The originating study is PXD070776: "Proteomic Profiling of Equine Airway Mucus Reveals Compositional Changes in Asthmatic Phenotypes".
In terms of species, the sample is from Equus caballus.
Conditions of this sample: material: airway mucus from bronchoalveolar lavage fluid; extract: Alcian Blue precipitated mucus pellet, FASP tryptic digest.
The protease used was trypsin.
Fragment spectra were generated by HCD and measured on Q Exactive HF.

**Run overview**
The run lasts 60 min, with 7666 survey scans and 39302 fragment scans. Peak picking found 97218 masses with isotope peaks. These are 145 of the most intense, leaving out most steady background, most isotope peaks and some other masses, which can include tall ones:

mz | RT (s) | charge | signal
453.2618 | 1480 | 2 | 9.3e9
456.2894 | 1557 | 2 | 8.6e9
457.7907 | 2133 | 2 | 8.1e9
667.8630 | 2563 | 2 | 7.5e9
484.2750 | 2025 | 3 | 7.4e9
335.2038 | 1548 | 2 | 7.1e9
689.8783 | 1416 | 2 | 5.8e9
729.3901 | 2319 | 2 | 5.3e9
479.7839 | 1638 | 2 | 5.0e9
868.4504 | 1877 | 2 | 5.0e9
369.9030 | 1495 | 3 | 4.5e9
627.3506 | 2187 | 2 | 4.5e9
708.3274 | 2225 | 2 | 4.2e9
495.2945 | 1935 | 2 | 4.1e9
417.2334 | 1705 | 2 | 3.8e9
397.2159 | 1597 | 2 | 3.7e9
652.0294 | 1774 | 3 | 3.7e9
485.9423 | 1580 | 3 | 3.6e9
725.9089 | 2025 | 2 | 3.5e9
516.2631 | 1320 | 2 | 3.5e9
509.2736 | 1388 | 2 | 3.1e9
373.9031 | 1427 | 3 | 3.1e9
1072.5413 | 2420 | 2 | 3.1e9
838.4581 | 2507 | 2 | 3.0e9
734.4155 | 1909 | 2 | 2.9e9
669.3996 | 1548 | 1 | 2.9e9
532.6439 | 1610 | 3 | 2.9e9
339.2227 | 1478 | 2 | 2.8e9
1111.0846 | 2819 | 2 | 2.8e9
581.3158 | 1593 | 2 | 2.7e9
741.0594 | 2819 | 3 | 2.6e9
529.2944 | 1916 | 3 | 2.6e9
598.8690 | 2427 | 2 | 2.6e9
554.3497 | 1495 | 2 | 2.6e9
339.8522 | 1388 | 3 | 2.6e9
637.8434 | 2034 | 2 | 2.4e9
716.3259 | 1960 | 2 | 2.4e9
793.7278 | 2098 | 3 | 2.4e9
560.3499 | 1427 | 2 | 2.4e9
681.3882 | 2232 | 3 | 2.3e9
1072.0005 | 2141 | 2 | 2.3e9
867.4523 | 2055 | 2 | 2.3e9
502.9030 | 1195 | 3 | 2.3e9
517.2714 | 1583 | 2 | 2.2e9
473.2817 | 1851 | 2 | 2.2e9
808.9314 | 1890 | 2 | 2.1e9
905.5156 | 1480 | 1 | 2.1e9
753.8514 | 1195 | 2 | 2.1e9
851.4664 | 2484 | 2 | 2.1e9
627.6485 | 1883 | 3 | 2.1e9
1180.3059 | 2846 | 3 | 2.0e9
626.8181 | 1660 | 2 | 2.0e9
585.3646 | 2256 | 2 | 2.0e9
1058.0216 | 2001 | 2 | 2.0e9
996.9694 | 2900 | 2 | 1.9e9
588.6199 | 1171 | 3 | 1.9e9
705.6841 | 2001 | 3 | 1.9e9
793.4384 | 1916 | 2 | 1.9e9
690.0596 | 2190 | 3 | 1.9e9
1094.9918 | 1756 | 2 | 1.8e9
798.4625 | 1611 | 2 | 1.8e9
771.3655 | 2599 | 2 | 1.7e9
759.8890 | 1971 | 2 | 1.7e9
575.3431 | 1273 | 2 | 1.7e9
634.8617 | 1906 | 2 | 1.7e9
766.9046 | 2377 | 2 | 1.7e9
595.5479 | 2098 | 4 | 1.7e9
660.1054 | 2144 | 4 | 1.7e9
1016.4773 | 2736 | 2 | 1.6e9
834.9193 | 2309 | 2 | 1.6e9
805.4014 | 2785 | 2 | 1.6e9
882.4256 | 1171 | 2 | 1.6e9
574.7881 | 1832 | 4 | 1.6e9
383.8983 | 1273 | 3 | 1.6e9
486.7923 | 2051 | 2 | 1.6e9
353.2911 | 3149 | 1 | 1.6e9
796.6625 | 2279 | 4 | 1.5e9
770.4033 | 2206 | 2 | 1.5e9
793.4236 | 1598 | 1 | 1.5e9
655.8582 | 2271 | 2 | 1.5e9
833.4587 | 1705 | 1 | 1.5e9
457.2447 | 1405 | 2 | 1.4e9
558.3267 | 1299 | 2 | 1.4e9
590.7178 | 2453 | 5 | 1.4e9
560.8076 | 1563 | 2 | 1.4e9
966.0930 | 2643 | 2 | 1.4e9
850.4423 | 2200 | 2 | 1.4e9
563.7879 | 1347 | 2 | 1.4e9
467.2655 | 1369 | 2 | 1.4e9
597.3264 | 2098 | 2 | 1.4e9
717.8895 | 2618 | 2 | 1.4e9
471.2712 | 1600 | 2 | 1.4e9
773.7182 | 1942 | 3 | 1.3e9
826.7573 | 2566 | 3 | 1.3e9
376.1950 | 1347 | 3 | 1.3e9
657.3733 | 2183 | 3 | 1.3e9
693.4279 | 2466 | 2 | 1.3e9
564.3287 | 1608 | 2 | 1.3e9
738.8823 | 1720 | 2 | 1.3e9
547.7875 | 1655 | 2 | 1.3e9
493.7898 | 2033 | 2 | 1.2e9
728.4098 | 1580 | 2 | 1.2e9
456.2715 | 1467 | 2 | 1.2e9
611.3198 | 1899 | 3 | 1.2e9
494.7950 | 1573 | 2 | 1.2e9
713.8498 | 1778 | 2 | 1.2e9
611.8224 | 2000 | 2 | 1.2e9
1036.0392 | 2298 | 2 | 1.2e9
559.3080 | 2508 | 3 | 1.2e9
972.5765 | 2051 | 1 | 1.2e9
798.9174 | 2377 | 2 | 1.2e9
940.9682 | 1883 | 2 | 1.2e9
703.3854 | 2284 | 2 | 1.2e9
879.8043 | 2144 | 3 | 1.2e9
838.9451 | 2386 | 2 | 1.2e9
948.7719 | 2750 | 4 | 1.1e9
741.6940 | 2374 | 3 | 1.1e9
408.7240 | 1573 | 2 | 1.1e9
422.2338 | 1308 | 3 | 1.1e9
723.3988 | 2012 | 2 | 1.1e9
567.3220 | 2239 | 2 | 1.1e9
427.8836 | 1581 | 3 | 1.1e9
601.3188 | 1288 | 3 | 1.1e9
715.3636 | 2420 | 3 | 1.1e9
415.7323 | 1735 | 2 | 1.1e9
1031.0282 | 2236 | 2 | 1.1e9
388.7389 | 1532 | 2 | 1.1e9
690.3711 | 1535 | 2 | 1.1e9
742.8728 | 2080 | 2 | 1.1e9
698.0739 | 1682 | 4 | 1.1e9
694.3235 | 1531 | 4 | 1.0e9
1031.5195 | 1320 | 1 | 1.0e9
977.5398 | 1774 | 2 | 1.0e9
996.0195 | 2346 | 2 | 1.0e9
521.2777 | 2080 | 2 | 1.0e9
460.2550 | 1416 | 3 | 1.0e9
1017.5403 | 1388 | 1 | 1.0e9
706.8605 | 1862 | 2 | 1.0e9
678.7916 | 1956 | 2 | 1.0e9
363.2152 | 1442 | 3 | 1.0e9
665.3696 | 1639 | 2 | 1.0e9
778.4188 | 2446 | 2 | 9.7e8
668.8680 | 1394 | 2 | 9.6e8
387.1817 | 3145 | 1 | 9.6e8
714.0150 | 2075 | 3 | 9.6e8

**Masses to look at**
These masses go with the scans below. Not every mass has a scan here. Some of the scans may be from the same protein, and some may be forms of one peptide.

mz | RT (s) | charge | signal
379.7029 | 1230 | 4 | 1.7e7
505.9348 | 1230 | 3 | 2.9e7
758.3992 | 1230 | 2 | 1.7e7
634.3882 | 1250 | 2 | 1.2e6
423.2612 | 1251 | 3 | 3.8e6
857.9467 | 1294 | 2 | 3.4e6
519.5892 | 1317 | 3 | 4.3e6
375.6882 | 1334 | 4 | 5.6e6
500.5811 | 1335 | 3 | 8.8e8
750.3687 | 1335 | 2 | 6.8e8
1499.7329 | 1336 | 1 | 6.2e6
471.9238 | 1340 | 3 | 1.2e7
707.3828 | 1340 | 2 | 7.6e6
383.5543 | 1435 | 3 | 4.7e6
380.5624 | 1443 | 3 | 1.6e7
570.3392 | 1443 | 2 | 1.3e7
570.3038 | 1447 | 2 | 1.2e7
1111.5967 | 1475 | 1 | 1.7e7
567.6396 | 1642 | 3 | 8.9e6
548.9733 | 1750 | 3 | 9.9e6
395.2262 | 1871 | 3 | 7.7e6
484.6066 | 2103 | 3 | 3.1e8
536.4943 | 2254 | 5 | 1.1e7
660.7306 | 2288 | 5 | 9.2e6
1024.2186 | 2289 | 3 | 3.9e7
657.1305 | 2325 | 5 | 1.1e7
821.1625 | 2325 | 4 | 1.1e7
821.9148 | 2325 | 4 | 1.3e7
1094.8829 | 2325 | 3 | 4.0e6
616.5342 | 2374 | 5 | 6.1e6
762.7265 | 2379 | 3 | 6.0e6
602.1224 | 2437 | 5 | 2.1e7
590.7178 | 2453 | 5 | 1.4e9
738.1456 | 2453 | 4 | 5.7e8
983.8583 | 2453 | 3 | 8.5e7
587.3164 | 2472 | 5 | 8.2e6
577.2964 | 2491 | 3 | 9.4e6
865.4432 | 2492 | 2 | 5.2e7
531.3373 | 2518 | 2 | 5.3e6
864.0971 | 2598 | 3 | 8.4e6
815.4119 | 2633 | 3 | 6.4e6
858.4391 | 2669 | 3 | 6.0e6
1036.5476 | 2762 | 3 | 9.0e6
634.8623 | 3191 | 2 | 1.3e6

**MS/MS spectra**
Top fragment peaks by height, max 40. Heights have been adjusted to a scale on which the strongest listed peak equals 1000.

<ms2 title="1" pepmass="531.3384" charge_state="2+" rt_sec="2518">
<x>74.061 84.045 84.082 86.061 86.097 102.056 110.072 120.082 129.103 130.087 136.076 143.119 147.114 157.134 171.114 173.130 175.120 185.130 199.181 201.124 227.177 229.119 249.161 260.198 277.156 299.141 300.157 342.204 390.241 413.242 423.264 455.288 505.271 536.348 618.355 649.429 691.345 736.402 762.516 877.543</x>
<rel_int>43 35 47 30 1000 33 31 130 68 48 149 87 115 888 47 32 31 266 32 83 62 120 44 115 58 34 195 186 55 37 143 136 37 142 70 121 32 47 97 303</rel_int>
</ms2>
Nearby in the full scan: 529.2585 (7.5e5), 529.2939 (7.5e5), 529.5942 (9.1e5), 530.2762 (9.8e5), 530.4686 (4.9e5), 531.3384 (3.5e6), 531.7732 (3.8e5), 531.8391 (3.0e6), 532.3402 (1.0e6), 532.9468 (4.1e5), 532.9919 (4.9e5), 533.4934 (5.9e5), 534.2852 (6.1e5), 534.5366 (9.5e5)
Peak identities: 147.114 y1; 260.198 y2; 423.264 y3; 536.348 y4; 649.429 y5; 762.516 y6; 877.543 y7; 185.130 b2; 300.157 b3; 413.242 b4; 129.103 y1-18; 130.087 y1-17; 157.134 a2; 199.181 LI-28 internal; 201.124 LD-28 internal; 227.177 LI internal; 229.119 LD internal; 249.161 LY-28 internal; 277.156 LY internal; 342.204 LDL internal; 390.241 ILY internal; 455.288 LDLI internal; 84.082 imm(K-17); 86.097 imm(L/I); 136.076 imm(Y)
Peptide matches: {"ALDLILYLK": "firm"}
From: Endoplasmic reticulum aminopeptidase 1 (ERAP1, A0A9L0QXU6)

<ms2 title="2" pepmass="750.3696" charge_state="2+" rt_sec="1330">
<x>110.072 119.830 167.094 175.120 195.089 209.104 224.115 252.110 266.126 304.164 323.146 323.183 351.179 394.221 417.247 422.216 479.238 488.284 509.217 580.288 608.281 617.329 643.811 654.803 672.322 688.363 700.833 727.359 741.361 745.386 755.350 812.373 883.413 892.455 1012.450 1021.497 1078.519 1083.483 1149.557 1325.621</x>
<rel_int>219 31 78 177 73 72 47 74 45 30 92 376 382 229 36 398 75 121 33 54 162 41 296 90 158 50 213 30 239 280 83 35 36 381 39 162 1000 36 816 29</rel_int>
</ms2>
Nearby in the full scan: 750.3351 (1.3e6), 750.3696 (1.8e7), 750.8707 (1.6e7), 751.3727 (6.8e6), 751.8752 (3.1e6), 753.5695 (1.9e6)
Peak identities: 175.120 y1; 304.164 y2; 417.247 y3; 488.284 y4; 617.329 y5; 688.363 y6; 745.386 y7; 892.455 y8; 1021.497 y9; 1078.519 y10; 1149.557 y11; 643.811 y12^2; 672.322 y13^2; 700.833 y14^2; 351.179 b4; 422.216 b5; 479.238 b6; 608.281 b7; 755.350 b8; 812.373 b9; 883.413 b10; 1012.450 b11; 1083.483 b12; 1325.621 b14; 323.183 a4; 394.221 a5; 580.288 a7; 727.359 a8; 741.361 precursor-18^2; 167.094 GH-28 internal; 195.089 GH internal; 209.104 HA internal; 252.110 GGH internal; 266.126 GHA internal; 323.146 GGHA internal; 110.072 imm(H)
Peptide matches: {"VGGHAGEFGAEALER": "firm"}
From: a variant or close relative of Hemoglobin subunit alpha (HBA, P01958)

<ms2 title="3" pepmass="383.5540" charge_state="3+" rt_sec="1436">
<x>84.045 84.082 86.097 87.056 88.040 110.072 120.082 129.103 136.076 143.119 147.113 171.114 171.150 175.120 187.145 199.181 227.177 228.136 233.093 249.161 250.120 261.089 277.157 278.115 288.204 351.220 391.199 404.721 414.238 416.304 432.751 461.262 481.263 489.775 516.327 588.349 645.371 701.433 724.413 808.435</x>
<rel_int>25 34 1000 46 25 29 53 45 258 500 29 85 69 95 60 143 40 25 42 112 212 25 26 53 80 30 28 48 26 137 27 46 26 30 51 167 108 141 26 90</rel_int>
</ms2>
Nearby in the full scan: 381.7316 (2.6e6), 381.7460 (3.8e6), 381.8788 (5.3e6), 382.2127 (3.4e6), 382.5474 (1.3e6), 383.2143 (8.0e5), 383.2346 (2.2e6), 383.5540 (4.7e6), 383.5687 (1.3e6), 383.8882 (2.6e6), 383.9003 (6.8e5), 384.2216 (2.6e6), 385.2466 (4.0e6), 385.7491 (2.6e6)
Peak identities: 175.120 y1; 588.349 y5; 808.435 y7; 404.721 y7^2; 461.262 y8^2; 228.136 b2; 143.119 LG-28 internal; 171.114 LG internal; 250.120 YN-28 internal; 278.115 YN internal; 414.238 NSLV internal; 86.097 imm(L/I); 87.056 imm(N); 136.076 imm(Y)
Peptide matches: {"INLGYNSLVR": "good"}
From: Immunoglobulin superfamily member 10 (IGSF10, F6VQH4)

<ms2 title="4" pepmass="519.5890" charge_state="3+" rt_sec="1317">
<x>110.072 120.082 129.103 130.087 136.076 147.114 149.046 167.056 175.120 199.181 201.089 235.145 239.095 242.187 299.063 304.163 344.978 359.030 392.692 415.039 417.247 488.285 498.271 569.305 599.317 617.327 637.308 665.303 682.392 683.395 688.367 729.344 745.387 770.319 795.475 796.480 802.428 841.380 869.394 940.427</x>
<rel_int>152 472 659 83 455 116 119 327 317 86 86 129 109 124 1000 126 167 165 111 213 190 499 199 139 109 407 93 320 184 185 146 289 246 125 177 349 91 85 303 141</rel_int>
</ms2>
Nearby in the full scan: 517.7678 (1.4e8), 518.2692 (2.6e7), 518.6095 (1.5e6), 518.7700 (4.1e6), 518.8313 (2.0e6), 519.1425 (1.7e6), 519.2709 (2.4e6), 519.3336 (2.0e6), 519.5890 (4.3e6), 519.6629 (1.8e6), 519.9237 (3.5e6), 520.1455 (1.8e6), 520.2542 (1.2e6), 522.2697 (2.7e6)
Compared with scan 2, this peptide measures about 57.02 Da heavier. Recurring here: that scan's y1, y2, y3, y4, y5, y6 and y7. Moved by the same mass, divided by the ion's charge: scan 2's b7 to 665.303, b9 to 869.394, b10 to 940.427, y14^2 to 729.344.
Peak identities: 175.120 y1; 304.163 y2; 417.247 y3; 488.285 y4; 617.327 y5; 688.367 y6; 745.387 y7; 729.344 y14^2; 665.303 b7; 869.394 b9; 940.427 b10; 599.317 y5-18; 129.103 a2; 637.308 a7; 201.089 AE internal; 110.072 imm(H); 120.082 imm(F)
Peptide matches: {"VGGH[Carbamidomethyl]AGEFGAEALER": "tentative", "VGGHAGE[Carbamidomethyl]FGAEALER": "speculative"}
Positional isomers that this scan does not fully resolve.
From: a variant or close relative of Hemoglobin subunit alpha (HBA, P01958), if the peptide is right

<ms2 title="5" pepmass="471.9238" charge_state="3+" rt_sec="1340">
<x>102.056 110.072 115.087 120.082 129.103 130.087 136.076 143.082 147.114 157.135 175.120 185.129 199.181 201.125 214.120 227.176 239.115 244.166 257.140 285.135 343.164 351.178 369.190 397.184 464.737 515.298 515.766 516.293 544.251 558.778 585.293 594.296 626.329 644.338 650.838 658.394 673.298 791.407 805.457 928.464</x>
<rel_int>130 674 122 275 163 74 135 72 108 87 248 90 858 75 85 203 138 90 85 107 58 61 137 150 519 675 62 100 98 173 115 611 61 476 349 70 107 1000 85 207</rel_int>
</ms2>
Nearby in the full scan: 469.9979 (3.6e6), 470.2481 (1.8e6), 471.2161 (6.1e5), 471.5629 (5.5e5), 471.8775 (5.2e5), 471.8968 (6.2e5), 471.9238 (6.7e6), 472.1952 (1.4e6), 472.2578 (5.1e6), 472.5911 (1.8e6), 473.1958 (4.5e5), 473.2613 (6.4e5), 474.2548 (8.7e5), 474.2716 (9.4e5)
Peak identities: 175.120 y1; 515.298 y5; 644.338 y6; 791.407 y7; 928.464 y8; 464.737 y8^2; 558.778 y10^2; 594.296 y11^2; 650.838 y12^2; 227.176 b2; 626.329 y6-18; 585.293 y11-18^2; 199.181 a2; 115.087 AA-28 internal; 143.082 AA internal; 157.135 LA-28 internal; 185.129 LA internal; 239.115 TH internal; 257.140 HF-28 internal; 285.135 HF internal; 397.184 ASTH internal; 102.056 imm(E); 110.072 imm(H); 120.082 imm(F)
Peptide matches: {"ILASTHFEPTAAR": "firm"}
From: Endoplasmic reticulum aminopeptidase 1 (ERAP1, A0A9L0QXU6)

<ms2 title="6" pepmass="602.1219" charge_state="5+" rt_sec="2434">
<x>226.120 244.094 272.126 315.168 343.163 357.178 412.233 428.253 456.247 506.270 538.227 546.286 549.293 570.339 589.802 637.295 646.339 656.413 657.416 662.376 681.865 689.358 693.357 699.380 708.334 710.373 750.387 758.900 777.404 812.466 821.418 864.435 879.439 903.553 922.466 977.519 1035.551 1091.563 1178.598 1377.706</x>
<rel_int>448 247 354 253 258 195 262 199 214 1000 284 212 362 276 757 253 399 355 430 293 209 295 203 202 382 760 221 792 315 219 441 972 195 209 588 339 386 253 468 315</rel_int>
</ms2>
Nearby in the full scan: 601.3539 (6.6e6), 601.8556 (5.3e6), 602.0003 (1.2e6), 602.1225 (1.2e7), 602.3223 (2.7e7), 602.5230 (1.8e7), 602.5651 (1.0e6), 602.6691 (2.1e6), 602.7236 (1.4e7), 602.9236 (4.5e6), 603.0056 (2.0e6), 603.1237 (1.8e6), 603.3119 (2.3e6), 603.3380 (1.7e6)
Peak identities: 412.233 y3; 549.293 y4; 662.376 y5; 777.404 y6; 864.435 y7; 977.519 y8; 1091.563 y9; 546.286 y9^2; 1178.598 y10; 589.802 y10^2; 646.339 y11^2; 681.865 y12^2; 710.373 y13^2; 758.900 y14^2; 506.270 y14^3; 272.126 b3; 343.163 b4; 456.247 b5; 1377.706 b14; 689.358 b14^2; 750.387 y14-17^2; 315.168 a4; 428.253 a5; 226.120 PGA internal; 244.094 GDA internal; 357.178 GDAL internal
Peptide matches: {"VGDALTLAVGHLDDLPGALSNLSDLHAH[Carbamidomethyl]K": "tentative", "VGDALTLAVGHLDDLPGALSNLSDLHAHK[Carbamidomethyl]": "speculative", "VGDALTLAVGHLDDLPGALSNLSDLH[Carbamidomethyl]AHK": "speculative"}
Positional isomers that this scan does not fully resolve.
From: Hemoglobin subunit alpha (HBA, P01958) (or a close relative), if the peptide is right

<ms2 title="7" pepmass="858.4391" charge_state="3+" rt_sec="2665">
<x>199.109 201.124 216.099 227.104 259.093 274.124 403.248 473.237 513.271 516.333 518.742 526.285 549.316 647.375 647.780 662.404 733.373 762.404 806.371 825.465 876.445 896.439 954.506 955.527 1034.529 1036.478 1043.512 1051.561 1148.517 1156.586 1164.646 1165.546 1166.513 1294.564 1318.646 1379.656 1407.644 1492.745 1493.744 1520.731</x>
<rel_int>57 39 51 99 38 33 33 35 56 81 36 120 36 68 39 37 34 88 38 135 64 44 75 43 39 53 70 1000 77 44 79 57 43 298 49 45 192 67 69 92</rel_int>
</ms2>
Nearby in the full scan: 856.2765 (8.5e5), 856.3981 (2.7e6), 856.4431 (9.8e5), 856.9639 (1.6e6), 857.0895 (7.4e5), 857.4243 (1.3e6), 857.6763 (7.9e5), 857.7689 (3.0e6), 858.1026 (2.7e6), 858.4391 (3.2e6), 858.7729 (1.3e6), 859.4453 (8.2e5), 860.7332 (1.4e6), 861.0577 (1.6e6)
Peak identities: 733.373 y7; 896.439 y8; 1043.512 y9; 1156.586 y10; 806.371 b6; 1148.517 b9; 1318.646 b11
Peptide matches: {"EREEYVLNDIGVIFYGDVSDIK": "good"}
From: Coagulation factor XIII A chain (F13A1, F6UZI2)

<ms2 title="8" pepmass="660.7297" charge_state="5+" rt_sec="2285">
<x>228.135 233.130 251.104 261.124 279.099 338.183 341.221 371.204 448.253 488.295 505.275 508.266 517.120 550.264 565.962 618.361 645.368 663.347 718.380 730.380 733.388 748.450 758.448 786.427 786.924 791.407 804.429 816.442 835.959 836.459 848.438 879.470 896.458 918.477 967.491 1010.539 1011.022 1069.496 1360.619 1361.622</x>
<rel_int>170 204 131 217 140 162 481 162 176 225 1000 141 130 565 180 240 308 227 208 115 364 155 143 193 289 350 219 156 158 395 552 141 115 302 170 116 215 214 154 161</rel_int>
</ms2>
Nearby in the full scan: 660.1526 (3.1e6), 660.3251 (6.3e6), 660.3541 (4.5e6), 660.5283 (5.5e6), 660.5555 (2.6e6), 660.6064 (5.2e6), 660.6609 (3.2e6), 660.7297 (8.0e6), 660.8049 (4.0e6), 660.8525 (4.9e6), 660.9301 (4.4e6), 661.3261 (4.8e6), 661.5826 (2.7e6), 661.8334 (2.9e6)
Peak identities: 371.204 y3; 508.266 y4; 718.380 y12^2; 848.438 y14^2; 565.962 y14^3; 338.183 b3; 550.264 b5; 663.347 b6; 791.407 b7; 1069.496 b9; 1360.619 b12; 816.442 y14-64^2; 228.135 IN internal; 233.130 PY-28 internal; 251.104 YD-28 internal; 261.124 PY internal; 279.099 YD internal; 1361.622 b12 13C
Peptide matches: {"HSLPDLQYDYGALEPYINAQIM[Oxidation]QLHHSK as its M+2 isotope": "good"}
From: Superoxide dismutase [Mn], mitochondrial (SOD2, Q9XS41)

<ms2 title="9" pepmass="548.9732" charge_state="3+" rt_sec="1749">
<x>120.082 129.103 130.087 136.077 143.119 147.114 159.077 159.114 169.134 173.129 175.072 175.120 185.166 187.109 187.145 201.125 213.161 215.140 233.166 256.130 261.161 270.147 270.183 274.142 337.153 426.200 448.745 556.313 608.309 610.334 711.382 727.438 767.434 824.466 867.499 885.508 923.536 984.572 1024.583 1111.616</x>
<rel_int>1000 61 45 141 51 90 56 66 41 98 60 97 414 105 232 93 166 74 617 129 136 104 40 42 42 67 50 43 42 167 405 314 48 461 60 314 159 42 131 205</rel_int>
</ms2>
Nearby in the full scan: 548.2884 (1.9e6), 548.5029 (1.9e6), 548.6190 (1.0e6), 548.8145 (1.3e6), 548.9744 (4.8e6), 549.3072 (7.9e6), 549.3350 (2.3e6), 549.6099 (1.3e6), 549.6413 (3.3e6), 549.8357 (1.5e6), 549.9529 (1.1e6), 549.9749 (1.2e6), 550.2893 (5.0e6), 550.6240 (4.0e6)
Peak identities: 175.120 y1; 610.334 y4; 711.382 y5; 824.466 y6; 923.536 y7; 1024.583 y8; 1111.616 y9; 556.313 y9^2; 261.161 b2; 233.166 a2; 159.114 SV-28 internal; 173.129 LS-28 internal; 175.072 SS internal; 185.166 VL-28 internal; 187.109 SV internal; 187.145 LT-28 internal; 201.125 LS internal; 213.161 VL internal; 215.140 LT internal; 256.130 SSV-18 internal; 274.142 SSV internal; 120.082 imm(F); 136.077 imm(Y)
Peptide matches: {"FLSSVSTVLTSK[Carbamidomethyl]YR": "fair"}
From: Hemoglobin subunit alpha (HBA, P01958) (or a close relative), if the peptide is right

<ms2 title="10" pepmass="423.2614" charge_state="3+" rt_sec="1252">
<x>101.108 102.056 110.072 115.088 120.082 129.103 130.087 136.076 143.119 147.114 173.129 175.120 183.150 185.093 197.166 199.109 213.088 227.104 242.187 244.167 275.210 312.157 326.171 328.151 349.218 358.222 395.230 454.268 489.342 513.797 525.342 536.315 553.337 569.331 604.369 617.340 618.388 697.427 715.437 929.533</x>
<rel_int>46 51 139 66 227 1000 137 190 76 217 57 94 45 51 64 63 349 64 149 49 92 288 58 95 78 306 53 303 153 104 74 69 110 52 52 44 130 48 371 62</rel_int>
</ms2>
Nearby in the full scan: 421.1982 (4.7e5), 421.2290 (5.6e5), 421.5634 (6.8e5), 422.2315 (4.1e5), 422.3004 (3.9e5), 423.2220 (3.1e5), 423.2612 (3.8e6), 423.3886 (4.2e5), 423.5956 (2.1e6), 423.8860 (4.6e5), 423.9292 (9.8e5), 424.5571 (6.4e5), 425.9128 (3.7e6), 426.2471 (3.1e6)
Peak identities: 147.114 y1; 275.210 y2; 489.342 y4; 618.388 y5; 715.437 y6; 358.222 y6^2; 929.533 y8; 513.797 y9^2; 242.187 b2; 454.268 b4; 553.337 b5; 129.103 y1-18; 130.087 y1-17; 697.427 y6-18; 349.218 y6-18^2; 536.315 b5-17; 101.108 a1; 525.342 a5; 185.093 PD-28 internal; 199.109 PE-28 internal; 213.088 PD internal; 227.104 PE internal; 312.157 PDV internal; 326.171 LPD internal; 328.151 PET internal; 569.331 PETLK internal; 102.056 imm(E)
Peptide matches: {"KLPDVPETLKK": "firm"}
From: Large ribosomal subunit protein uL30 (RPL7, A0A3Q2IA43)

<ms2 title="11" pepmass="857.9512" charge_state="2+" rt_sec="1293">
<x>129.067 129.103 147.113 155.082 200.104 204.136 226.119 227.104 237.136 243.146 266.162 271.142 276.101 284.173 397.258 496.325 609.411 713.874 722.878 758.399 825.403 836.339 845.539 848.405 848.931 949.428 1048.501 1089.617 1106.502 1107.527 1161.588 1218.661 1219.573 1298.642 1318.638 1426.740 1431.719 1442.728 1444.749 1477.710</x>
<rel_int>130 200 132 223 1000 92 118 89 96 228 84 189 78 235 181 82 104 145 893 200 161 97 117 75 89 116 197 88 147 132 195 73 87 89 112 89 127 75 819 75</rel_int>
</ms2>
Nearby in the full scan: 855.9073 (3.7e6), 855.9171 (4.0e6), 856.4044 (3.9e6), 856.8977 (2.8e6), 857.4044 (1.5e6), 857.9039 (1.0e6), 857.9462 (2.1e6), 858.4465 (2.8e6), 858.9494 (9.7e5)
Peak identities: 147.113 y1; 284.173 y2; 397.258 y3; 496.325 y4; 609.411 y5; 845.539 y7; 1089.617 y9; 1218.661 y10; 1444.749 y12; 722.878 y12^2; 758.399 y13^2; 129.067 b2; 200.104 b3; 271.142 b4; 1219.573 b12; 1318.638 b13; 1431.719 b14; 129.103 y1-18; 266.162 y2-18; 1426.740 y12-18; 713.874 y12-18^2; 243.146 a4; 227.104 PE internal; 237.136 HV internal
Peptide matches: {"GAAAPEEEDHVLVLHK": "firm"}
From: Protein disulfide-isomerase (P4HB, F7B821)

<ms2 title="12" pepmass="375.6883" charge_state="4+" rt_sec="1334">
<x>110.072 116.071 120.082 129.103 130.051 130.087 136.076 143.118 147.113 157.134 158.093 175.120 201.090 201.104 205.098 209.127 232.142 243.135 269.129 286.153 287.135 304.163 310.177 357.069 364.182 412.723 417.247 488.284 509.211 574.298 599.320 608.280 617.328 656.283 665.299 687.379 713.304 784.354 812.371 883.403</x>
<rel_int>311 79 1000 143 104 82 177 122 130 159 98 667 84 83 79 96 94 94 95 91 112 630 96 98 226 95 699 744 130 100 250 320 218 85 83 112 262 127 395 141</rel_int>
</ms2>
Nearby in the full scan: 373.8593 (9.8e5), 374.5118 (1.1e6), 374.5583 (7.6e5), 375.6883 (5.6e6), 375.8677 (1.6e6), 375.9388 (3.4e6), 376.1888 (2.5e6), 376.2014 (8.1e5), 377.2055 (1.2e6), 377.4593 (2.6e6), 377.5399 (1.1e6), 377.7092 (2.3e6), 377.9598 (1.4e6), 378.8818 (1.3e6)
Same neutral mass as scan 2, at another charge and at about the same time. Recurring here: that scan's b7, b9, b10, y1, y2, y3, y4 and y5.
Peak identities: 175.120 y1; 304.163 y2; 417.247 y3; 209.127 y3^2; 488.284 y4; 617.328 y5; 608.280 b7; 812.371 b9; 883.403 b10; 158.093 y1-17; 286.153 y2-18; 287.135 y2-17; 599.320 y5-18; 129.103 a2; 201.090 AE internal; 205.098 FG internal; 243.135 LE internal; 110.072 imm(H); 120.082 imm(F)
Peptide matches: {"VGGHAGEFGAEALER": "firm"}
From: a variant or close relative of Hemoglobin subunit alpha (HBA, P01958)

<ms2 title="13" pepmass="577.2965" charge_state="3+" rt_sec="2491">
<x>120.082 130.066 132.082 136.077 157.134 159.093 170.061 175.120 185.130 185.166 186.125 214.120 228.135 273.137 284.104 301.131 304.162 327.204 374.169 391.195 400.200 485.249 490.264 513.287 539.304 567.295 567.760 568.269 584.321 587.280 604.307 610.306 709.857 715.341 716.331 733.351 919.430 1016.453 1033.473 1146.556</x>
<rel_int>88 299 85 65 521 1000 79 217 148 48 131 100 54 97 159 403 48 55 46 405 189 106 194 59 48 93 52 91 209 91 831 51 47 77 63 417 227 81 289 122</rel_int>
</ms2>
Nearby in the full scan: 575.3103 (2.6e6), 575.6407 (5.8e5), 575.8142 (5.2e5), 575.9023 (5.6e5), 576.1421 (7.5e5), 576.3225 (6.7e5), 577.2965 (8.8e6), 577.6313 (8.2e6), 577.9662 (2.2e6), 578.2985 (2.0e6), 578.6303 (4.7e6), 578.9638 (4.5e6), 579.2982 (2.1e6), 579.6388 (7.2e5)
Peak identities: 175.120 y1; 304.162 y2; 391.195 y3; 490.264 y4; 604.307 y5; 733.351 y6; 919.430 y7; 1033.473 y8; 1146.556 y9; 185.130 b2; 485.249 b4; 584.321 b5; 374.169 y3-17; 587.280 y5-17; 715.341 y6-18; 716.331 y6-17; 1016.453 y8-17; 567.295 b5-17; 157.134 a2; 186.125 NV-28 internal; 214.120 NV internal; 228.135 IN internal; 273.137 WN-28 internal; 301.131 WN internal; 327.204 NVI internal; 400.200 WNV internal; 513.287 IWNV internal; 159.093 imm(W)
Peptide matches: {"AIWNVINWENVSER": "firm"}
From: Superoxide dismutase [Mn], mitochondrial (SOD2, Q9XS41)

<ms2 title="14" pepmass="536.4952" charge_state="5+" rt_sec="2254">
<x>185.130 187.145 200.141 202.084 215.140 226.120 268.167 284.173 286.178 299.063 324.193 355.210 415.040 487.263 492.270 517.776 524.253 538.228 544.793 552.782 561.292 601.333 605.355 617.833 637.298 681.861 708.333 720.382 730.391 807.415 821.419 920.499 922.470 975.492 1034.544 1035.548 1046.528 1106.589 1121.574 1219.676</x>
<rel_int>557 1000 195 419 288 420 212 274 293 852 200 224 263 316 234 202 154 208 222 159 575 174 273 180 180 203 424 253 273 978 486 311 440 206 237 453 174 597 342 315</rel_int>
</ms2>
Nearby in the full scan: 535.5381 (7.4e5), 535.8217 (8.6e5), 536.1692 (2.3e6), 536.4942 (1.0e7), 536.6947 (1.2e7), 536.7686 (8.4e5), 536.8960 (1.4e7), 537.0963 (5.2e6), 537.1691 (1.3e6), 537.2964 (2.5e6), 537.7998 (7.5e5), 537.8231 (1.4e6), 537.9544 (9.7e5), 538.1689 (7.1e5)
Peak identities: 284.173 y2; 355.210 y3; 492.270 y4; 605.355 y5; 720.382 y6; 807.415 y7; 920.499 y8; 1034.544 y9; 517.776 y9^2; 1121.574 y10; 561.292 y10^2; 617.833 y11^2; 681.861 y13^2; 730.391 y14^2; 487.263 y14^3; 185.130 b2; 286.178 b3; 1106.589 b11; 1219.676 b12; 552.782 y10-17^2; 268.167 b3-18; 544.793 b11-18^2; 601.333 b12-18^2; 187.145 LT-28 internal; 202.084 SN internal; 215.140 LT internal; 226.120 PGA internal
Peptide matches: {"ALTLAVGHLDDLPGALSNLSDLHAHK": "firm"}
From: Hemoglobin subunit alpha (HBA, P01958) (or a close relative)

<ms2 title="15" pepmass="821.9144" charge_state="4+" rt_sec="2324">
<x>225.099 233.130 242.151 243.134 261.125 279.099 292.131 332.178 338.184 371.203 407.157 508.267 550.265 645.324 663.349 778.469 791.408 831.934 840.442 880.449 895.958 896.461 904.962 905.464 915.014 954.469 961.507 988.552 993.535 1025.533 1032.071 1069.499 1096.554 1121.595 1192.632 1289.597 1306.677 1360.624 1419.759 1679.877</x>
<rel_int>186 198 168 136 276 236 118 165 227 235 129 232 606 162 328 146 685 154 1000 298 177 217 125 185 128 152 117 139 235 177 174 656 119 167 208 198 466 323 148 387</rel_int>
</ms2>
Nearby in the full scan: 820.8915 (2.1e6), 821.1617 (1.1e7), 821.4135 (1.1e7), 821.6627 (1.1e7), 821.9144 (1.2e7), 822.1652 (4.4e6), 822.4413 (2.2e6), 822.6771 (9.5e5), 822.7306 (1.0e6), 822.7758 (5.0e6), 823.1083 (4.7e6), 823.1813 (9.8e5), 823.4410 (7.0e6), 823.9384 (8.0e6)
Peak identities: 371.203 y3; 508.267 y4; 880.449 y7; 993.535 y8; 1121.595 y9; 1192.632 y10; 1306.677 y11; 1419.759 y12; 1679.877 y14; 840.442 y14^2; 904.962 y15^2; 961.507 y16^2; 1025.533 y18^2; 225.099 b2; 338.184 b3; 550.265 b5; 663.349 b6; 332.178 b6^2; 791.408 b7; 954.469 b8; 1069.499 b9; 1289.597 b11; 1360.624 b12; 831.934 y14-17^2; 895.958 y15-18^2; 233.130 PY-28 internal; 242.151 LQ internal; 243.134 LE internal; 261.125 PY internal; 279.099 YD internal; 292.131 QY internal; 407.157 QYD internal; 896.461 y15-18^2 13C; 905.464 y15^2 13C
Peptide matches: {"HSLPDLQYDYGALEPYINAQIMQLHHSK as its M+3 isotope": "firm"}
From: Superoxide dismutase [Mn], mitochondrial (SOD2, Q9XS41)

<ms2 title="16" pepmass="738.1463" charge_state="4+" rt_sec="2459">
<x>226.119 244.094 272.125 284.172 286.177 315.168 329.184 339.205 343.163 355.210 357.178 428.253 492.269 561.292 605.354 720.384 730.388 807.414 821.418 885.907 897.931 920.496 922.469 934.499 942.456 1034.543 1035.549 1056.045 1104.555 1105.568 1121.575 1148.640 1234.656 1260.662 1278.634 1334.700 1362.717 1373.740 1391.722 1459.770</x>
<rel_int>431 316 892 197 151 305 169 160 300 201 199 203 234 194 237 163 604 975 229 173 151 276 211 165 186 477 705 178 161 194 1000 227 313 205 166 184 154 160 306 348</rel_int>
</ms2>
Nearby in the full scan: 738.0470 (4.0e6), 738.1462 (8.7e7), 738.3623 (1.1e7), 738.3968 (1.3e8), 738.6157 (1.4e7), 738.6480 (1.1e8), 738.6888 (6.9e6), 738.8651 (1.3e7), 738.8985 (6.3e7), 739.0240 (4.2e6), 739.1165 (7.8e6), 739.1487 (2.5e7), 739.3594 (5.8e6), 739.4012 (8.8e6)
Against scan 14, the neutral mass is about 271.12 Da heavier. Recurring here: that scan's y4, y5, y6, y7, y8, y10, y10^2 and y14^2.
Peak identities: 284.172 y2; 355.210 y3; 492.269 y4; 605.354 y5; 720.384 y6; 807.414 y7; 920.496 y8; 1121.575 y10; 561.292 y10^2; 1234.656 y11; 1362.717 y13; 1459.770 y14; 730.388 y14^2; 272.125 b3; 343.163 b4; 1104.555 y10-17; 315.168 a4; 226.119 PGA internal; 244.094 GDA internal; 286.177 ALT internal; 329.184 GALS internal; 339.205 LPGA internal; 357.178 GDAL internal; 428.253 LSNL internal; 1105.568 y10-17 13C
Peptide matches: {"VGDALTLAVGHLDDLPGALSNLSDLHAHK": "firm"}
From: Hemoglobin subunit alpha (HBA, P01958) (or a close relative)

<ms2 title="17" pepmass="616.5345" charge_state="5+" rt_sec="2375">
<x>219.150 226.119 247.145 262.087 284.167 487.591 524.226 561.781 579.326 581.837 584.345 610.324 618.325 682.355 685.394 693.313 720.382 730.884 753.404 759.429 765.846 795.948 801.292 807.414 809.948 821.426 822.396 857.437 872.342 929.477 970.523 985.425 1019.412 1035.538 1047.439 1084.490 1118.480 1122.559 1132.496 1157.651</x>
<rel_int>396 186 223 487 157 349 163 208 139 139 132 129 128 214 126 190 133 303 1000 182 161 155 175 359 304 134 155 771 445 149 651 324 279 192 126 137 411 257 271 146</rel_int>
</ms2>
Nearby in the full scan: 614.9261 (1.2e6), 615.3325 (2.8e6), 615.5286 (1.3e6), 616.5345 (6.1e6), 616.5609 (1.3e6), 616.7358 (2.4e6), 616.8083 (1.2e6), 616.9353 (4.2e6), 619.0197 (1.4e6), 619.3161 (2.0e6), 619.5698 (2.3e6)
Peak identities: 720.382 y6; 807.414 y7; 1122.559 y10; 561.781 y10^2; 618.325 y11^2; 682.355 y13^2; 730.884 y14^2; 487.591 y14^3; 584.345 b6; 685.394 b7; 581.837 b12^2; 753.404 b15^2; 809.948 b16^2; 970.523 b20-17^2; 226.119 PGA internal
Peptide matches: {"KVGDALTLAVGHLDDLPGALSN[Deamidated]LSDLHAHK": "good"}
From: Hemoglobin subunit alpha (HBA, P01958) (or a close relative)

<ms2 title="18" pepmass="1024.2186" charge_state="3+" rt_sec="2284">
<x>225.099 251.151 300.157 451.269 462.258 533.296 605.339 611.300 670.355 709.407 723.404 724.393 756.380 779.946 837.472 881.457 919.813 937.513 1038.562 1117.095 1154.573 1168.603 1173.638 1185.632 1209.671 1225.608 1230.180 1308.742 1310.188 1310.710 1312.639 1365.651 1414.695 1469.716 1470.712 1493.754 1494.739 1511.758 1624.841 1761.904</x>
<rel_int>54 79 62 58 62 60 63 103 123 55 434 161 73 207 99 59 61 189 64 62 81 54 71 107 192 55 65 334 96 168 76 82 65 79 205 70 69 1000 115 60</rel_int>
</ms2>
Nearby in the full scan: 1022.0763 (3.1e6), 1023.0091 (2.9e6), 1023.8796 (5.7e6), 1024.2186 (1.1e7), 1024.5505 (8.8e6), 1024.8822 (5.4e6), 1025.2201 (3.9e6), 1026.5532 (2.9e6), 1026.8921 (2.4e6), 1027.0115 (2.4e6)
Peak identities: 462.258 y4; 533.296 y5; 670.355 y6; 937.513 y9; 1038.562 y10; 1185.632 y11; 1414.695 y13; 1511.758 y14; 756.380 y14^2; 1624.841 y15; 1761.904 y16; 881.457 y16^2; 1117.095 y21^2; 1173.638 y22^2; 1230.180 y23^2; 1310.188 y24^2; 451.269 b4; 611.300 b5; 837.472 b7; 1209.671 b11; 605.339 b11^2; 1308.742 b12; 723.404 b13^2; 779.946 b14^2; 1168.603 y11-17; 1493.754 y14-18; 1494.739 y14-17; 225.099 SH internal; 251.151 HL internal
Peptide matches: {"LLSHC[Carbamidomethyl]LLSTLAVHLPNDFTPAVHASLDK as its M+1 isotope": "firm"}
From: Hemoglobin subunit alpha (HBA, P01958) (or a close relative)

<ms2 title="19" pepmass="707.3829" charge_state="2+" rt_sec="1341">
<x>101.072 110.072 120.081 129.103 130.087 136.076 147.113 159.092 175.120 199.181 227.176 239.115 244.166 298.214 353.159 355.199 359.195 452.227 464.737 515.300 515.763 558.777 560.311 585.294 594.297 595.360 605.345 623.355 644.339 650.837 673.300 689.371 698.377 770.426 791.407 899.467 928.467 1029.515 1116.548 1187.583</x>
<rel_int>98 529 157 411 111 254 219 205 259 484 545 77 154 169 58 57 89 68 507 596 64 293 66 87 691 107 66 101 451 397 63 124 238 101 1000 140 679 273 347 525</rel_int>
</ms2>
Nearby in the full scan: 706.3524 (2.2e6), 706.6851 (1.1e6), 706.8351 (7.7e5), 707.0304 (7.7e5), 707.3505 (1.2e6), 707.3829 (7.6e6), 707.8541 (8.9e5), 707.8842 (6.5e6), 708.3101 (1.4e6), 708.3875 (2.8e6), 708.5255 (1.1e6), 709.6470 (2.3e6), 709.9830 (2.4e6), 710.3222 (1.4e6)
The same neutral mass as scan 5, at another charge and at about the same time. Shared peaks include scan 5's y5, y6, y7, y8, y8^2, y10^2, y11^2 and y12^2.
Peak identities: 175.120 y1; 515.300 y5; 644.339 y6; 791.407 y7; 928.467 y8; 464.737 y8^2; 1029.515 y9; 1116.548 y10; 558.777 y10^2; 1187.583 y11; 594.297 y11^2; 650.837 y12^2; 227.176 b2; 298.214 b3; 623.355 b6; 770.426 b7; 899.467 b8; 585.294 y11-18^2; 605.345 b6-18; 199.181 a2; 595.360 a6; 698.377 precursor-18^2; 239.115 TH internal; 110.072 imm(H); 120.081 imm(F)
Peptide matches: {"ILASTHFEPTAAR": "firm"}
From: Endoplasmic reticulum aminopeptidase 1 (ERAP1, A0A9L0QXU6)

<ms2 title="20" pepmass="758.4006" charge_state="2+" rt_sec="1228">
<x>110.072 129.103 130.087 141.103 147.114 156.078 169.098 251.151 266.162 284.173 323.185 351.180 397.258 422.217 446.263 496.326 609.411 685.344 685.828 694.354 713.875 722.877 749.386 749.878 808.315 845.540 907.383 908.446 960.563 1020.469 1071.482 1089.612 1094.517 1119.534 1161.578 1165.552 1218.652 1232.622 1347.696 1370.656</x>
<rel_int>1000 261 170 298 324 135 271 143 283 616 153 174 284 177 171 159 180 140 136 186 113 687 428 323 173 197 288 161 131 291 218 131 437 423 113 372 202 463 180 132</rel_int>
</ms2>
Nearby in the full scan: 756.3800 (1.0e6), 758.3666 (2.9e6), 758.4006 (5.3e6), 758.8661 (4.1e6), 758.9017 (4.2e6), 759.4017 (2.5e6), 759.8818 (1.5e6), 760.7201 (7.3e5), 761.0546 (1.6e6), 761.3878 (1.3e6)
Against scan 11, this peptide measures about 199.10 Da lighter. The peaks in common include that scan's y2, y3, y4, y5, y7, y9, y10 and y12^2. Shifted by that mass: scan 11's b12 to 1020.469 (b9 here), b13 to 1119.534 (b10 here), b14 to 1232.622 (b11 here).
Peak identities: 147.114 y1; 284.173 y2; 397.258 y3; 496.326 y4; 609.411 y5; 845.540 y7; 960.563 y8; 1089.612 y9; 1218.652 y10; 1347.696 y11; 722.877 y12^2; 169.098 b2; 808.315 b7; 907.383 b8; 1020.469 b9; 1119.534 b10; 1232.622 b11; 685.344 b12^2; 129.103 y1-18; 130.087 y1-17; 266.162 y2-18; 713.875 y12-18^2; 141.103 a2; 749.386 precursor-18^2; 749.878 precursor-17^2; 251.151 LH internal; 110.072 imm(H)
Peptide matches: {"APEEEDHVLVLHK": "firm"}
From: Protein disulfide-isomerase (P4HB, F7B821)

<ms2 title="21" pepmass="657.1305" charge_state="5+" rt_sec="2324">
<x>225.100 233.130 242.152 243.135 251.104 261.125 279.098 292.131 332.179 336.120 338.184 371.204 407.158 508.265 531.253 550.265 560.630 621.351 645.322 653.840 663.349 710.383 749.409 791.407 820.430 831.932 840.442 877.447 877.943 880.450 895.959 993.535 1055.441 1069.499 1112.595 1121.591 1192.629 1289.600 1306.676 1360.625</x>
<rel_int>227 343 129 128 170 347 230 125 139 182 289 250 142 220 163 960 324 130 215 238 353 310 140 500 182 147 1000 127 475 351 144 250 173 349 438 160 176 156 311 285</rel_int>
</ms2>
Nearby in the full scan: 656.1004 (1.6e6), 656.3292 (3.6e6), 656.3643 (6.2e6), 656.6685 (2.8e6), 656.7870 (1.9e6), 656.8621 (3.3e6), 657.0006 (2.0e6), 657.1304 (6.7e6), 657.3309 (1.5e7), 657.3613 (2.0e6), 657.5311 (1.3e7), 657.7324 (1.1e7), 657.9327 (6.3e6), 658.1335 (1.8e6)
Peak identities: 371.204 y3; 508.265 y4; 621.351 y5; 749.409 y6; 880.450 y7; 993.535 y8; 1121.591 y9; 1192.629 y10; 1306.676 y11; 653.840 y11^2; 710.383 y12^2; 840.442 y14^2; 560.630 y14^3; 225.100 b2; 338.184 b3; 550.265 b5; 663.349 b6; 332.179 b6^2; 791.407 b7; 1069.499 b9; 1360.625 b12; 645.322 y11-17^2; 831.932 y14-17^2; 895.959 y15-18^2; 233.130 PY-28 internal; 242.152 LQ internal; 243.135 LE internal; 251.104 YD-28 internal; 261.125 PY internal; 279.098 YD internal; 292.131 QY internal; 336.120 DYG internal; 407.158 QYD internal
Peptide matches: {"HSLPDLQYDYGALEPYINAQIMQLHHSK": "firm"}
From: Superoxide dismutase [Mn], mitochondrial (SOD2, Q9XS41)

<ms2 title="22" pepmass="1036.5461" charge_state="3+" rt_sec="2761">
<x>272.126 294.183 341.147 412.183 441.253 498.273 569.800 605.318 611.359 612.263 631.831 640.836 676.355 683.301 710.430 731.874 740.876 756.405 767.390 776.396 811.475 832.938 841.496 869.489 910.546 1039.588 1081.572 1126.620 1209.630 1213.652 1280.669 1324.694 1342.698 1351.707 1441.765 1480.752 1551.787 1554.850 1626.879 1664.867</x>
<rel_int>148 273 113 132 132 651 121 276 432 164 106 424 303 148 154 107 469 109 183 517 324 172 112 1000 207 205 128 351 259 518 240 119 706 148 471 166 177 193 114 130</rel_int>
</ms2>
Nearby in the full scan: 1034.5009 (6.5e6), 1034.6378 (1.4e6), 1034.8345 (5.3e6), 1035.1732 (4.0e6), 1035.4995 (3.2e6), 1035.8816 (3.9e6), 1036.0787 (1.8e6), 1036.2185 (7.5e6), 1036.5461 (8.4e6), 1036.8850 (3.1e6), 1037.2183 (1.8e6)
Peak identities: 294.183 y2; 441.253 y3; 498.273 y4; 611.359 y5; 710.430 y6; 811.475 y7; 910.546 y8; 1039.588 y9; 1126.620 y10; 1213.652 y11; 1342.698 y12; 1441.765 y13; 1554.850 y14; 756.405 b8; 869.489 b9; 1081.572 b11; 569.800 b12^2; 1209.630 b13; 605.318 b13^2; 1280.669 b14; 640.836 b14^2; 1351.707 b15; 676.355 b15^2; 1480.752 b16; 740.876 b16^2; 1551.787 b17; 776.396 b17^2; 1664.867 b18; 832.938 b18^2; 1324.694 y12-18; 631.831 b14-18^2; 731.874 b16-18^2; 767.390 b17-18^2; 841.496 a9; 272.126 AAE internal; 341.147 PDGA internal; 412.183 PDGAA internal
Peptide matches: {"RTGPAATTLPDGAAAEALVESSEVTVIGFFK as its M+2 isotope": "firm"}
From: Protein disulfide-isomerase (P4HB, F7B821)

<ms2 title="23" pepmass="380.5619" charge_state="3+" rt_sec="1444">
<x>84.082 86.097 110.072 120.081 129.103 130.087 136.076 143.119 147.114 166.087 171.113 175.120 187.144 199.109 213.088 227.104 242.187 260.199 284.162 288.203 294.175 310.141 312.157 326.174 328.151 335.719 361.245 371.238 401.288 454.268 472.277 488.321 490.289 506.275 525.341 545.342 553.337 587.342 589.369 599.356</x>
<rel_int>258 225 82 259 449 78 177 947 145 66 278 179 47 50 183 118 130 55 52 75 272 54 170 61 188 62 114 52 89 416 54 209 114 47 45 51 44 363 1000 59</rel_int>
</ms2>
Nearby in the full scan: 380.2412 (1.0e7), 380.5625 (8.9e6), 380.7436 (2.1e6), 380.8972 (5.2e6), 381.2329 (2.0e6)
Relative to scan 10, the neutral mass is about 128.10 Da lighter. Shared peaks include that scan's b2, b4, b5 and y1. Shifted by that mass, divided by the ion's charge: scan 10's y4 to 361.245 (y3 here), y5 to 490.289 (y4 here), y6 to 587.342 (y5 here), y6^2 to 294.175 (y5^2 here).
Peak identities: 147.114 y1; 260.199 y2; 361.245 y3; 490.289 y4; 587.342 y5; 294.175 y5^2; 242.187 b2; 454.268 b4; 553.337 b5; 129.103 y1-18; 130.087 y1-17; 472.277 y4-18; 525.341 a5; 310.141 PET-18 internal; 312.157 PDV internal; 326.174 LPD internal; 328.151 PET internal; 84.082 imm(K-17); 86.097 imm(L/I)
Peptide matches: {"KLPDVPETLK": "firm"}
From: Large ribosomal subunit protein uL30 (RPL7, A0A3Q2IA43)

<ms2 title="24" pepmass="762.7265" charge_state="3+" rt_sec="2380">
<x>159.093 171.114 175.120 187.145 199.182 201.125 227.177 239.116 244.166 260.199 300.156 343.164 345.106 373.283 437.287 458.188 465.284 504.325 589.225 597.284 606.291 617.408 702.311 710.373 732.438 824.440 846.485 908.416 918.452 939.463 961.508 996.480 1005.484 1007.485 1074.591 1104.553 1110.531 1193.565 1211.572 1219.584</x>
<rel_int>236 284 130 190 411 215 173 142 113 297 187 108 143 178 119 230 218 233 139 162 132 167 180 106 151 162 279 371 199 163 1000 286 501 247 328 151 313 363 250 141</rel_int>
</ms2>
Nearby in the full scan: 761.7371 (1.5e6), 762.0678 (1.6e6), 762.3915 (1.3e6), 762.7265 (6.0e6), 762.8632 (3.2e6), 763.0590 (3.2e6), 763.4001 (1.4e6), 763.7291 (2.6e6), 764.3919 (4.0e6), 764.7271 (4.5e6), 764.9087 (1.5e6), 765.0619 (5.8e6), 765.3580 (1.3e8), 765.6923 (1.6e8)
Peak identities: no ion series assigned
Peptide matches: no peptide assigned

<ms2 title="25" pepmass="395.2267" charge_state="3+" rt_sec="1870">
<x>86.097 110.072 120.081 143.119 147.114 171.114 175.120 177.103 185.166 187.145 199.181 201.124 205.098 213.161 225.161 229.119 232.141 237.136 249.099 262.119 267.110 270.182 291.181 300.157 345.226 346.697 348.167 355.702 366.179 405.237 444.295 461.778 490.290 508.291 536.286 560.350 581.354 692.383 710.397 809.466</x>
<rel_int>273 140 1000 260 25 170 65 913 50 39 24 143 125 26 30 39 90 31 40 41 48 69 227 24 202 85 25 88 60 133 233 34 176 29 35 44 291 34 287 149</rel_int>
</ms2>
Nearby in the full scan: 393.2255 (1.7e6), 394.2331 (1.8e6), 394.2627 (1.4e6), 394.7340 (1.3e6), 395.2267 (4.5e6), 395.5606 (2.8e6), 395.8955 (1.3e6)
Peak identities: 175.120 y1; 232.141 y2; 345.226 y3; 444.295 y4; 581.354 y5; 291.181 y5^2; 710.397 y6; 355.702 y6^2; 809.466 y7; 405.237 y7^2; 461.778 y8^2; 490.290 y9^2; 205.098 b2; 262.119 b3; 692.383 y6-18; 346.697 y6-18^2; 177.103 a2; 143.119 GL-28 internal; 171.114 GL internal; 185.166 LV-28 internal; 201.124 VE-28 internal; 213.161 LV internal; 229.119 VE internal; 237.136 HV internal; 249.099 EH-18 internal; 267.110 EH internal; 270.182 GLV internal; 348.167 VEH-18 internal; 366.179 VEH internal; 86.097 imm(L/I); 110.072 imm(H); 120.081 imm(F)
Peptide matches: {"GFGLVEHVLGR": "firm"}
From: vitamin-K-epoxide reductase (warfarin-sensitive) (VKORC1, F6WIB0)

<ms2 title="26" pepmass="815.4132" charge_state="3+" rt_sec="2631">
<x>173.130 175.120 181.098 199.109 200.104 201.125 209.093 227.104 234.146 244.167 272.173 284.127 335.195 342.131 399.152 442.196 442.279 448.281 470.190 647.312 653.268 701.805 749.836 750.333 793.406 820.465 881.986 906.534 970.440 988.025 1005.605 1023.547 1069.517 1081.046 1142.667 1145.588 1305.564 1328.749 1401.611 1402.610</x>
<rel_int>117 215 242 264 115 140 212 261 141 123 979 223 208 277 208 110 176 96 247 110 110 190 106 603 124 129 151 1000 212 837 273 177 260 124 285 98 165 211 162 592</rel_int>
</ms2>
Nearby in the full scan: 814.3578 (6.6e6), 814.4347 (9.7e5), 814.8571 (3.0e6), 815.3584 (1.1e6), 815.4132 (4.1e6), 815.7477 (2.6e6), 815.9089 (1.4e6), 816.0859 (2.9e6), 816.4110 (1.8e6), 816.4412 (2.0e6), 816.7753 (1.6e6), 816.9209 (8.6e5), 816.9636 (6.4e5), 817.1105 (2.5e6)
Peak identities: 234.146 y2; 335.195 y3; 448.281 y4; 906.534 y8; 1005.605 y9; 1142.667 y10; 1328.749 y11; 881.986 y15^2; 988.025 y17^2; 1023.547 y18^2; 1081.046 y19^2; 1145.588 y20^2; 284.127 b3; 399.152 b4; 470.190 b5; 442.196 a5; 199.109 PE-28 internal; 209.093 PE-18 internal; 227.104 PE internal; 342.131 PED internal; 647.312 PDTGYL internal
Peptide matches: {"GPEDAPDTGYLWHVPLTFITSK": "firm"}
From: Endoplasmic reticulum aminopeptidase 1 (ERAP1, A0A9L0QXU6)

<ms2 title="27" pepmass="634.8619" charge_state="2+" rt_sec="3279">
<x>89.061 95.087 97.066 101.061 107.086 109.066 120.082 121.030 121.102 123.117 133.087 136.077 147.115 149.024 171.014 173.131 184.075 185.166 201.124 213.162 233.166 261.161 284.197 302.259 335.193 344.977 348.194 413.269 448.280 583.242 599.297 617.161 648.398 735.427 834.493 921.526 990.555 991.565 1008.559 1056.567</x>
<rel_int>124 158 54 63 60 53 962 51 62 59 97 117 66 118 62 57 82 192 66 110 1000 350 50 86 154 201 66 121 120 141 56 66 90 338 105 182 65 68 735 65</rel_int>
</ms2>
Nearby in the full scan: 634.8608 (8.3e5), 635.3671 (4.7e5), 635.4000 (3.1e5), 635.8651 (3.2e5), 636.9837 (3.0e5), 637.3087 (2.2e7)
Peak identities: 147.115 y1; 335.193 y3; 448.280 y4; 648.398 y6; 735.427 y7; 834.493 y8; 921.526 y9; 1008.559 y10; 261.161 b2; 348.194 b3; 990.555 y10-18; 233.166 a2; 173.131 LS-28 internal; 185.166 VL-28 internal; 201.124 LS internal; 213.162 VL internal; 120.082 imm(F); 991.565 y10-18 13C
Peptide matches: {"FLSSVSTVLTSK": "firm"}
From: Hemoglobin subunit alpha (HBA, P01958) (or a close relative)

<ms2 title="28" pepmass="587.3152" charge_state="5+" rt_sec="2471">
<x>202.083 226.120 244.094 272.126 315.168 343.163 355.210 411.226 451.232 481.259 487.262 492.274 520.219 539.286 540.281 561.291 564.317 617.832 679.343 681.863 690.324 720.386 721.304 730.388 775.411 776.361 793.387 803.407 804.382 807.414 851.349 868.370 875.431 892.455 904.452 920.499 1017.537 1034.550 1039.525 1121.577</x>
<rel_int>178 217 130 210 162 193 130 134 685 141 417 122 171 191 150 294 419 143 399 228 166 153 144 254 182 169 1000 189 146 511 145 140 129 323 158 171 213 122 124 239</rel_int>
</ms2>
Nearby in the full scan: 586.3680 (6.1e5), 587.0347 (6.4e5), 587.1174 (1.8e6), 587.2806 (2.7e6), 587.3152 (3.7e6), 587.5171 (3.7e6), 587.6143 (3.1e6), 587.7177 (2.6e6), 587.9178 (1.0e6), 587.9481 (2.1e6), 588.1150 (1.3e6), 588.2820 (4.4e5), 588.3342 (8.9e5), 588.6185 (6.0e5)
Peak identities: no ion series assigned
Peptide matches: none found

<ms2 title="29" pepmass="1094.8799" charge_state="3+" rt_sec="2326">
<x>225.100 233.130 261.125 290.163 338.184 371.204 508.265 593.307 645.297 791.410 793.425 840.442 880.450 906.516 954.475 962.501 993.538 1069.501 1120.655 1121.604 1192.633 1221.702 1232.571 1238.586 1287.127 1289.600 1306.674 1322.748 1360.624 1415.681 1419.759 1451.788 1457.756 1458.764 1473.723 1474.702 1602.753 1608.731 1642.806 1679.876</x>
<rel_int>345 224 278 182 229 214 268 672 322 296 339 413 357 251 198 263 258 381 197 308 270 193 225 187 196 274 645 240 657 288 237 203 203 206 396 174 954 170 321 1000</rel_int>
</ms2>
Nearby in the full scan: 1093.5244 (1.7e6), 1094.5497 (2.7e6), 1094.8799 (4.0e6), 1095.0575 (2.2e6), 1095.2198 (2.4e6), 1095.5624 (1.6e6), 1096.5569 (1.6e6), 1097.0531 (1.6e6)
Peak identities: 371.204 y3; 508.265 y4; 880.450 y7; 993.538 y8; 1121.604 y9; 1192.633 y10; 1306.674 y11; 1419.759 y12; 1679.876 y14; 840.442 y14^2; 225.100 b2; 338.184 b3; 791.410 b7; 954.475 b8; 1069.501 b9; 1232.571 b10; 645.297 b11^2; 1360.624 b12; 1602.753 b14; 1415.681 y24-17^2; 233.130 PY-28 internal; 261.125 PY internal
Peptide matches: {"HSLPDLQYDYGALEPYINAQIMQLHHSK as its M+1 isotope": "firm"}
From: Superoxide dismutase [Mn], mitochondrial (SOD2, Q9XS41)

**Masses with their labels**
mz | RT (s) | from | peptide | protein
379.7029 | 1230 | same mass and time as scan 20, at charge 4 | APEEEDHVLVLHK | P4HB
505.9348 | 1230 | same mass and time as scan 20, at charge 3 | APEEEDHVLVLHK | P4HB
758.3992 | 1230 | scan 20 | APEEEDHVLVLHK | P4HB
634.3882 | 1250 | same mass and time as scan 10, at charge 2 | KLPDVPETLKK | RPL7
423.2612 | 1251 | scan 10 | KLPDVPETLKK | RPL7
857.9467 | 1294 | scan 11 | GAAAPEEEDHVLVLHK | P4HB
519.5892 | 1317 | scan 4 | VGGH[Carbamidomethyl]AGEFGAEALER (uncertain) | a variant or close relative of HBA, if the peptide is right
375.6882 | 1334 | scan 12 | VGGHAGEFGAEALER | a variant or close relative of HBA
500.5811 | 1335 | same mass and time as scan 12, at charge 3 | VGGHAGEFGAEALER | a variant or close relative of HBA
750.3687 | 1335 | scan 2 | VGGHAGEFGAEALER | a variant or close relative of HBA
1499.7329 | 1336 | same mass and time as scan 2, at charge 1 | VGGHAGEFGAEALER | a variant or close relative of HBA
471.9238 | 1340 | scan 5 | ILASTHFEPTAAR | ERAP1
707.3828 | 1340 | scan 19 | ILASTHFEPTAAR | ERAP1
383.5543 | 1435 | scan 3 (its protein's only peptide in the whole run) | INLGYNSLVR | IGSF10 (rests on one peptide)
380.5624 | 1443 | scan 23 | KLPDVPETLK | RPL7
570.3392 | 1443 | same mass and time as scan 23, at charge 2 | KLPDVPETLK | RPL7
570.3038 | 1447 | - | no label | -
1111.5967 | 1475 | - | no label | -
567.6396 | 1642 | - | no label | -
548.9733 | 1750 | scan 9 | FLSSVSTVLTSK[Carbamidomethyl]YR (uncertain) | HBA (or a close relative), if the peptide is right
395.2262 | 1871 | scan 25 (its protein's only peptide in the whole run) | GFGLVEHVLGR | VKORC1 (rests on one peptide)
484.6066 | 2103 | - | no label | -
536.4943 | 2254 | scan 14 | ALTLAVGHLDDLPGALSNLSDLHAHK | HBA (or a close relative)
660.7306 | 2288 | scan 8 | HSLPDLQYDYGALEPYINAQIM[Oxidation]QLHHSK as its M+2 isotope | SOD2
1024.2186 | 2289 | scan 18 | LLSHC[Carbamidomethyl]LLSTLAVHLPNDFTPAVHASLDK as its M+1 isotope | HBA (or a close relative)
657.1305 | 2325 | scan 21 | HSLPDLQYDYGALEPYINAQIMQLHHSK | SOD2
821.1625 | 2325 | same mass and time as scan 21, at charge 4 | HSLPDLQYDYGALEPYINAQIMQLHHSK | SOD2
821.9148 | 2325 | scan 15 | HSLPDLQYDYGALEPYINAQIMQLHHSK as its M+3 isotope | SOD2
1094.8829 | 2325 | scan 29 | HSLPDLQYDYGALEPYINAQIMQLHHSK as its M+1 isotope | SOD2
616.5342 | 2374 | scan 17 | KVGDALTLAVGHLDDLPGALSN[Deamidated]LSDLHAHK | HBA (or a close relative)
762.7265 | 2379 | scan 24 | no label | -
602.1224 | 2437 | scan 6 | VGDALTLAVGHLDDLPGALSNLSDLHAH[Carbamidomethyl]K (uncertain) | HBA (or a close relative), if the peptide is right
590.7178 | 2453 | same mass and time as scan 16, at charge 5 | VGDALTLAVGHLDDLPGALSNLSDLHAHK | HBA (or a close relative)
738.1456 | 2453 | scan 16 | VGDALTLAVGHLDDLPGALSNLSDLHAHK | HBA (or a close relative)
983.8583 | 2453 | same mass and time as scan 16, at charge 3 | VGDALTLAVGHLDDLPGALSNLSDLHAHK | HBA (or a close relative)
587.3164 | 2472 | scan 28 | no label | -
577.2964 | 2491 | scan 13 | AIWNVINWENVSER | SOD2
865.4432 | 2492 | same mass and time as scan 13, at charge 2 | AIWNVINWENVSER | SOD2
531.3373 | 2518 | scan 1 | ALDLILYLK | ERAP1
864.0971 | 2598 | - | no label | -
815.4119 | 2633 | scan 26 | GPEDAPDTGYLWHVPLTFITSK | ERAP1
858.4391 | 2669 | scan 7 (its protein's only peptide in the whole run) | EREEYVLNDIGVIFYGDVSDIK | F13A1 (rests on one peptide)
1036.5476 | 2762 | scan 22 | RTGPAATTLPDGAAAEALVESSEVTVIGFFK as its M+2 isotope | P4HB
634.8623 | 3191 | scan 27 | FLSSVSTVLTSK | HBA (or a close relative)

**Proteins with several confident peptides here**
- Scans 1, 5, 19 and 26: 3 peptides of Endoplasmic reticulum aminopeptidase 1 (ERAP1, A0A9L0QXU6). These scans cover residues 269-281, 645-666 and 750-758 of its 1034 residues.
- Scans 2, 12, 14, 16, 17, 18 and 27: 6 peptides of Hemoglobin subunit alpha (HBA, P01958) or of its close relatives. Scans 4, 6 and 9 may belong here too.
- Scans 8, 13, 15, 21 and 29: 2 peptides of Superoxide dismutase [Mn], mitochondrial (SOD2, Q9XS41). These scans cover residues 26-53 and 203-216 of its 222 residues.
- Scans 10 and 23: 2 peptides of Large ribosomal subunit protein uL30 (RPL7, A0A3Q2IA43). These scans cover residues 23-33 of its 261 residues.
- Scans 11, 20 and 22: 3 peptides of Protein disulfide-isomerase (P4HB, F7B821). These scans cover residues 18-33 and 134-164 of its 510 residues.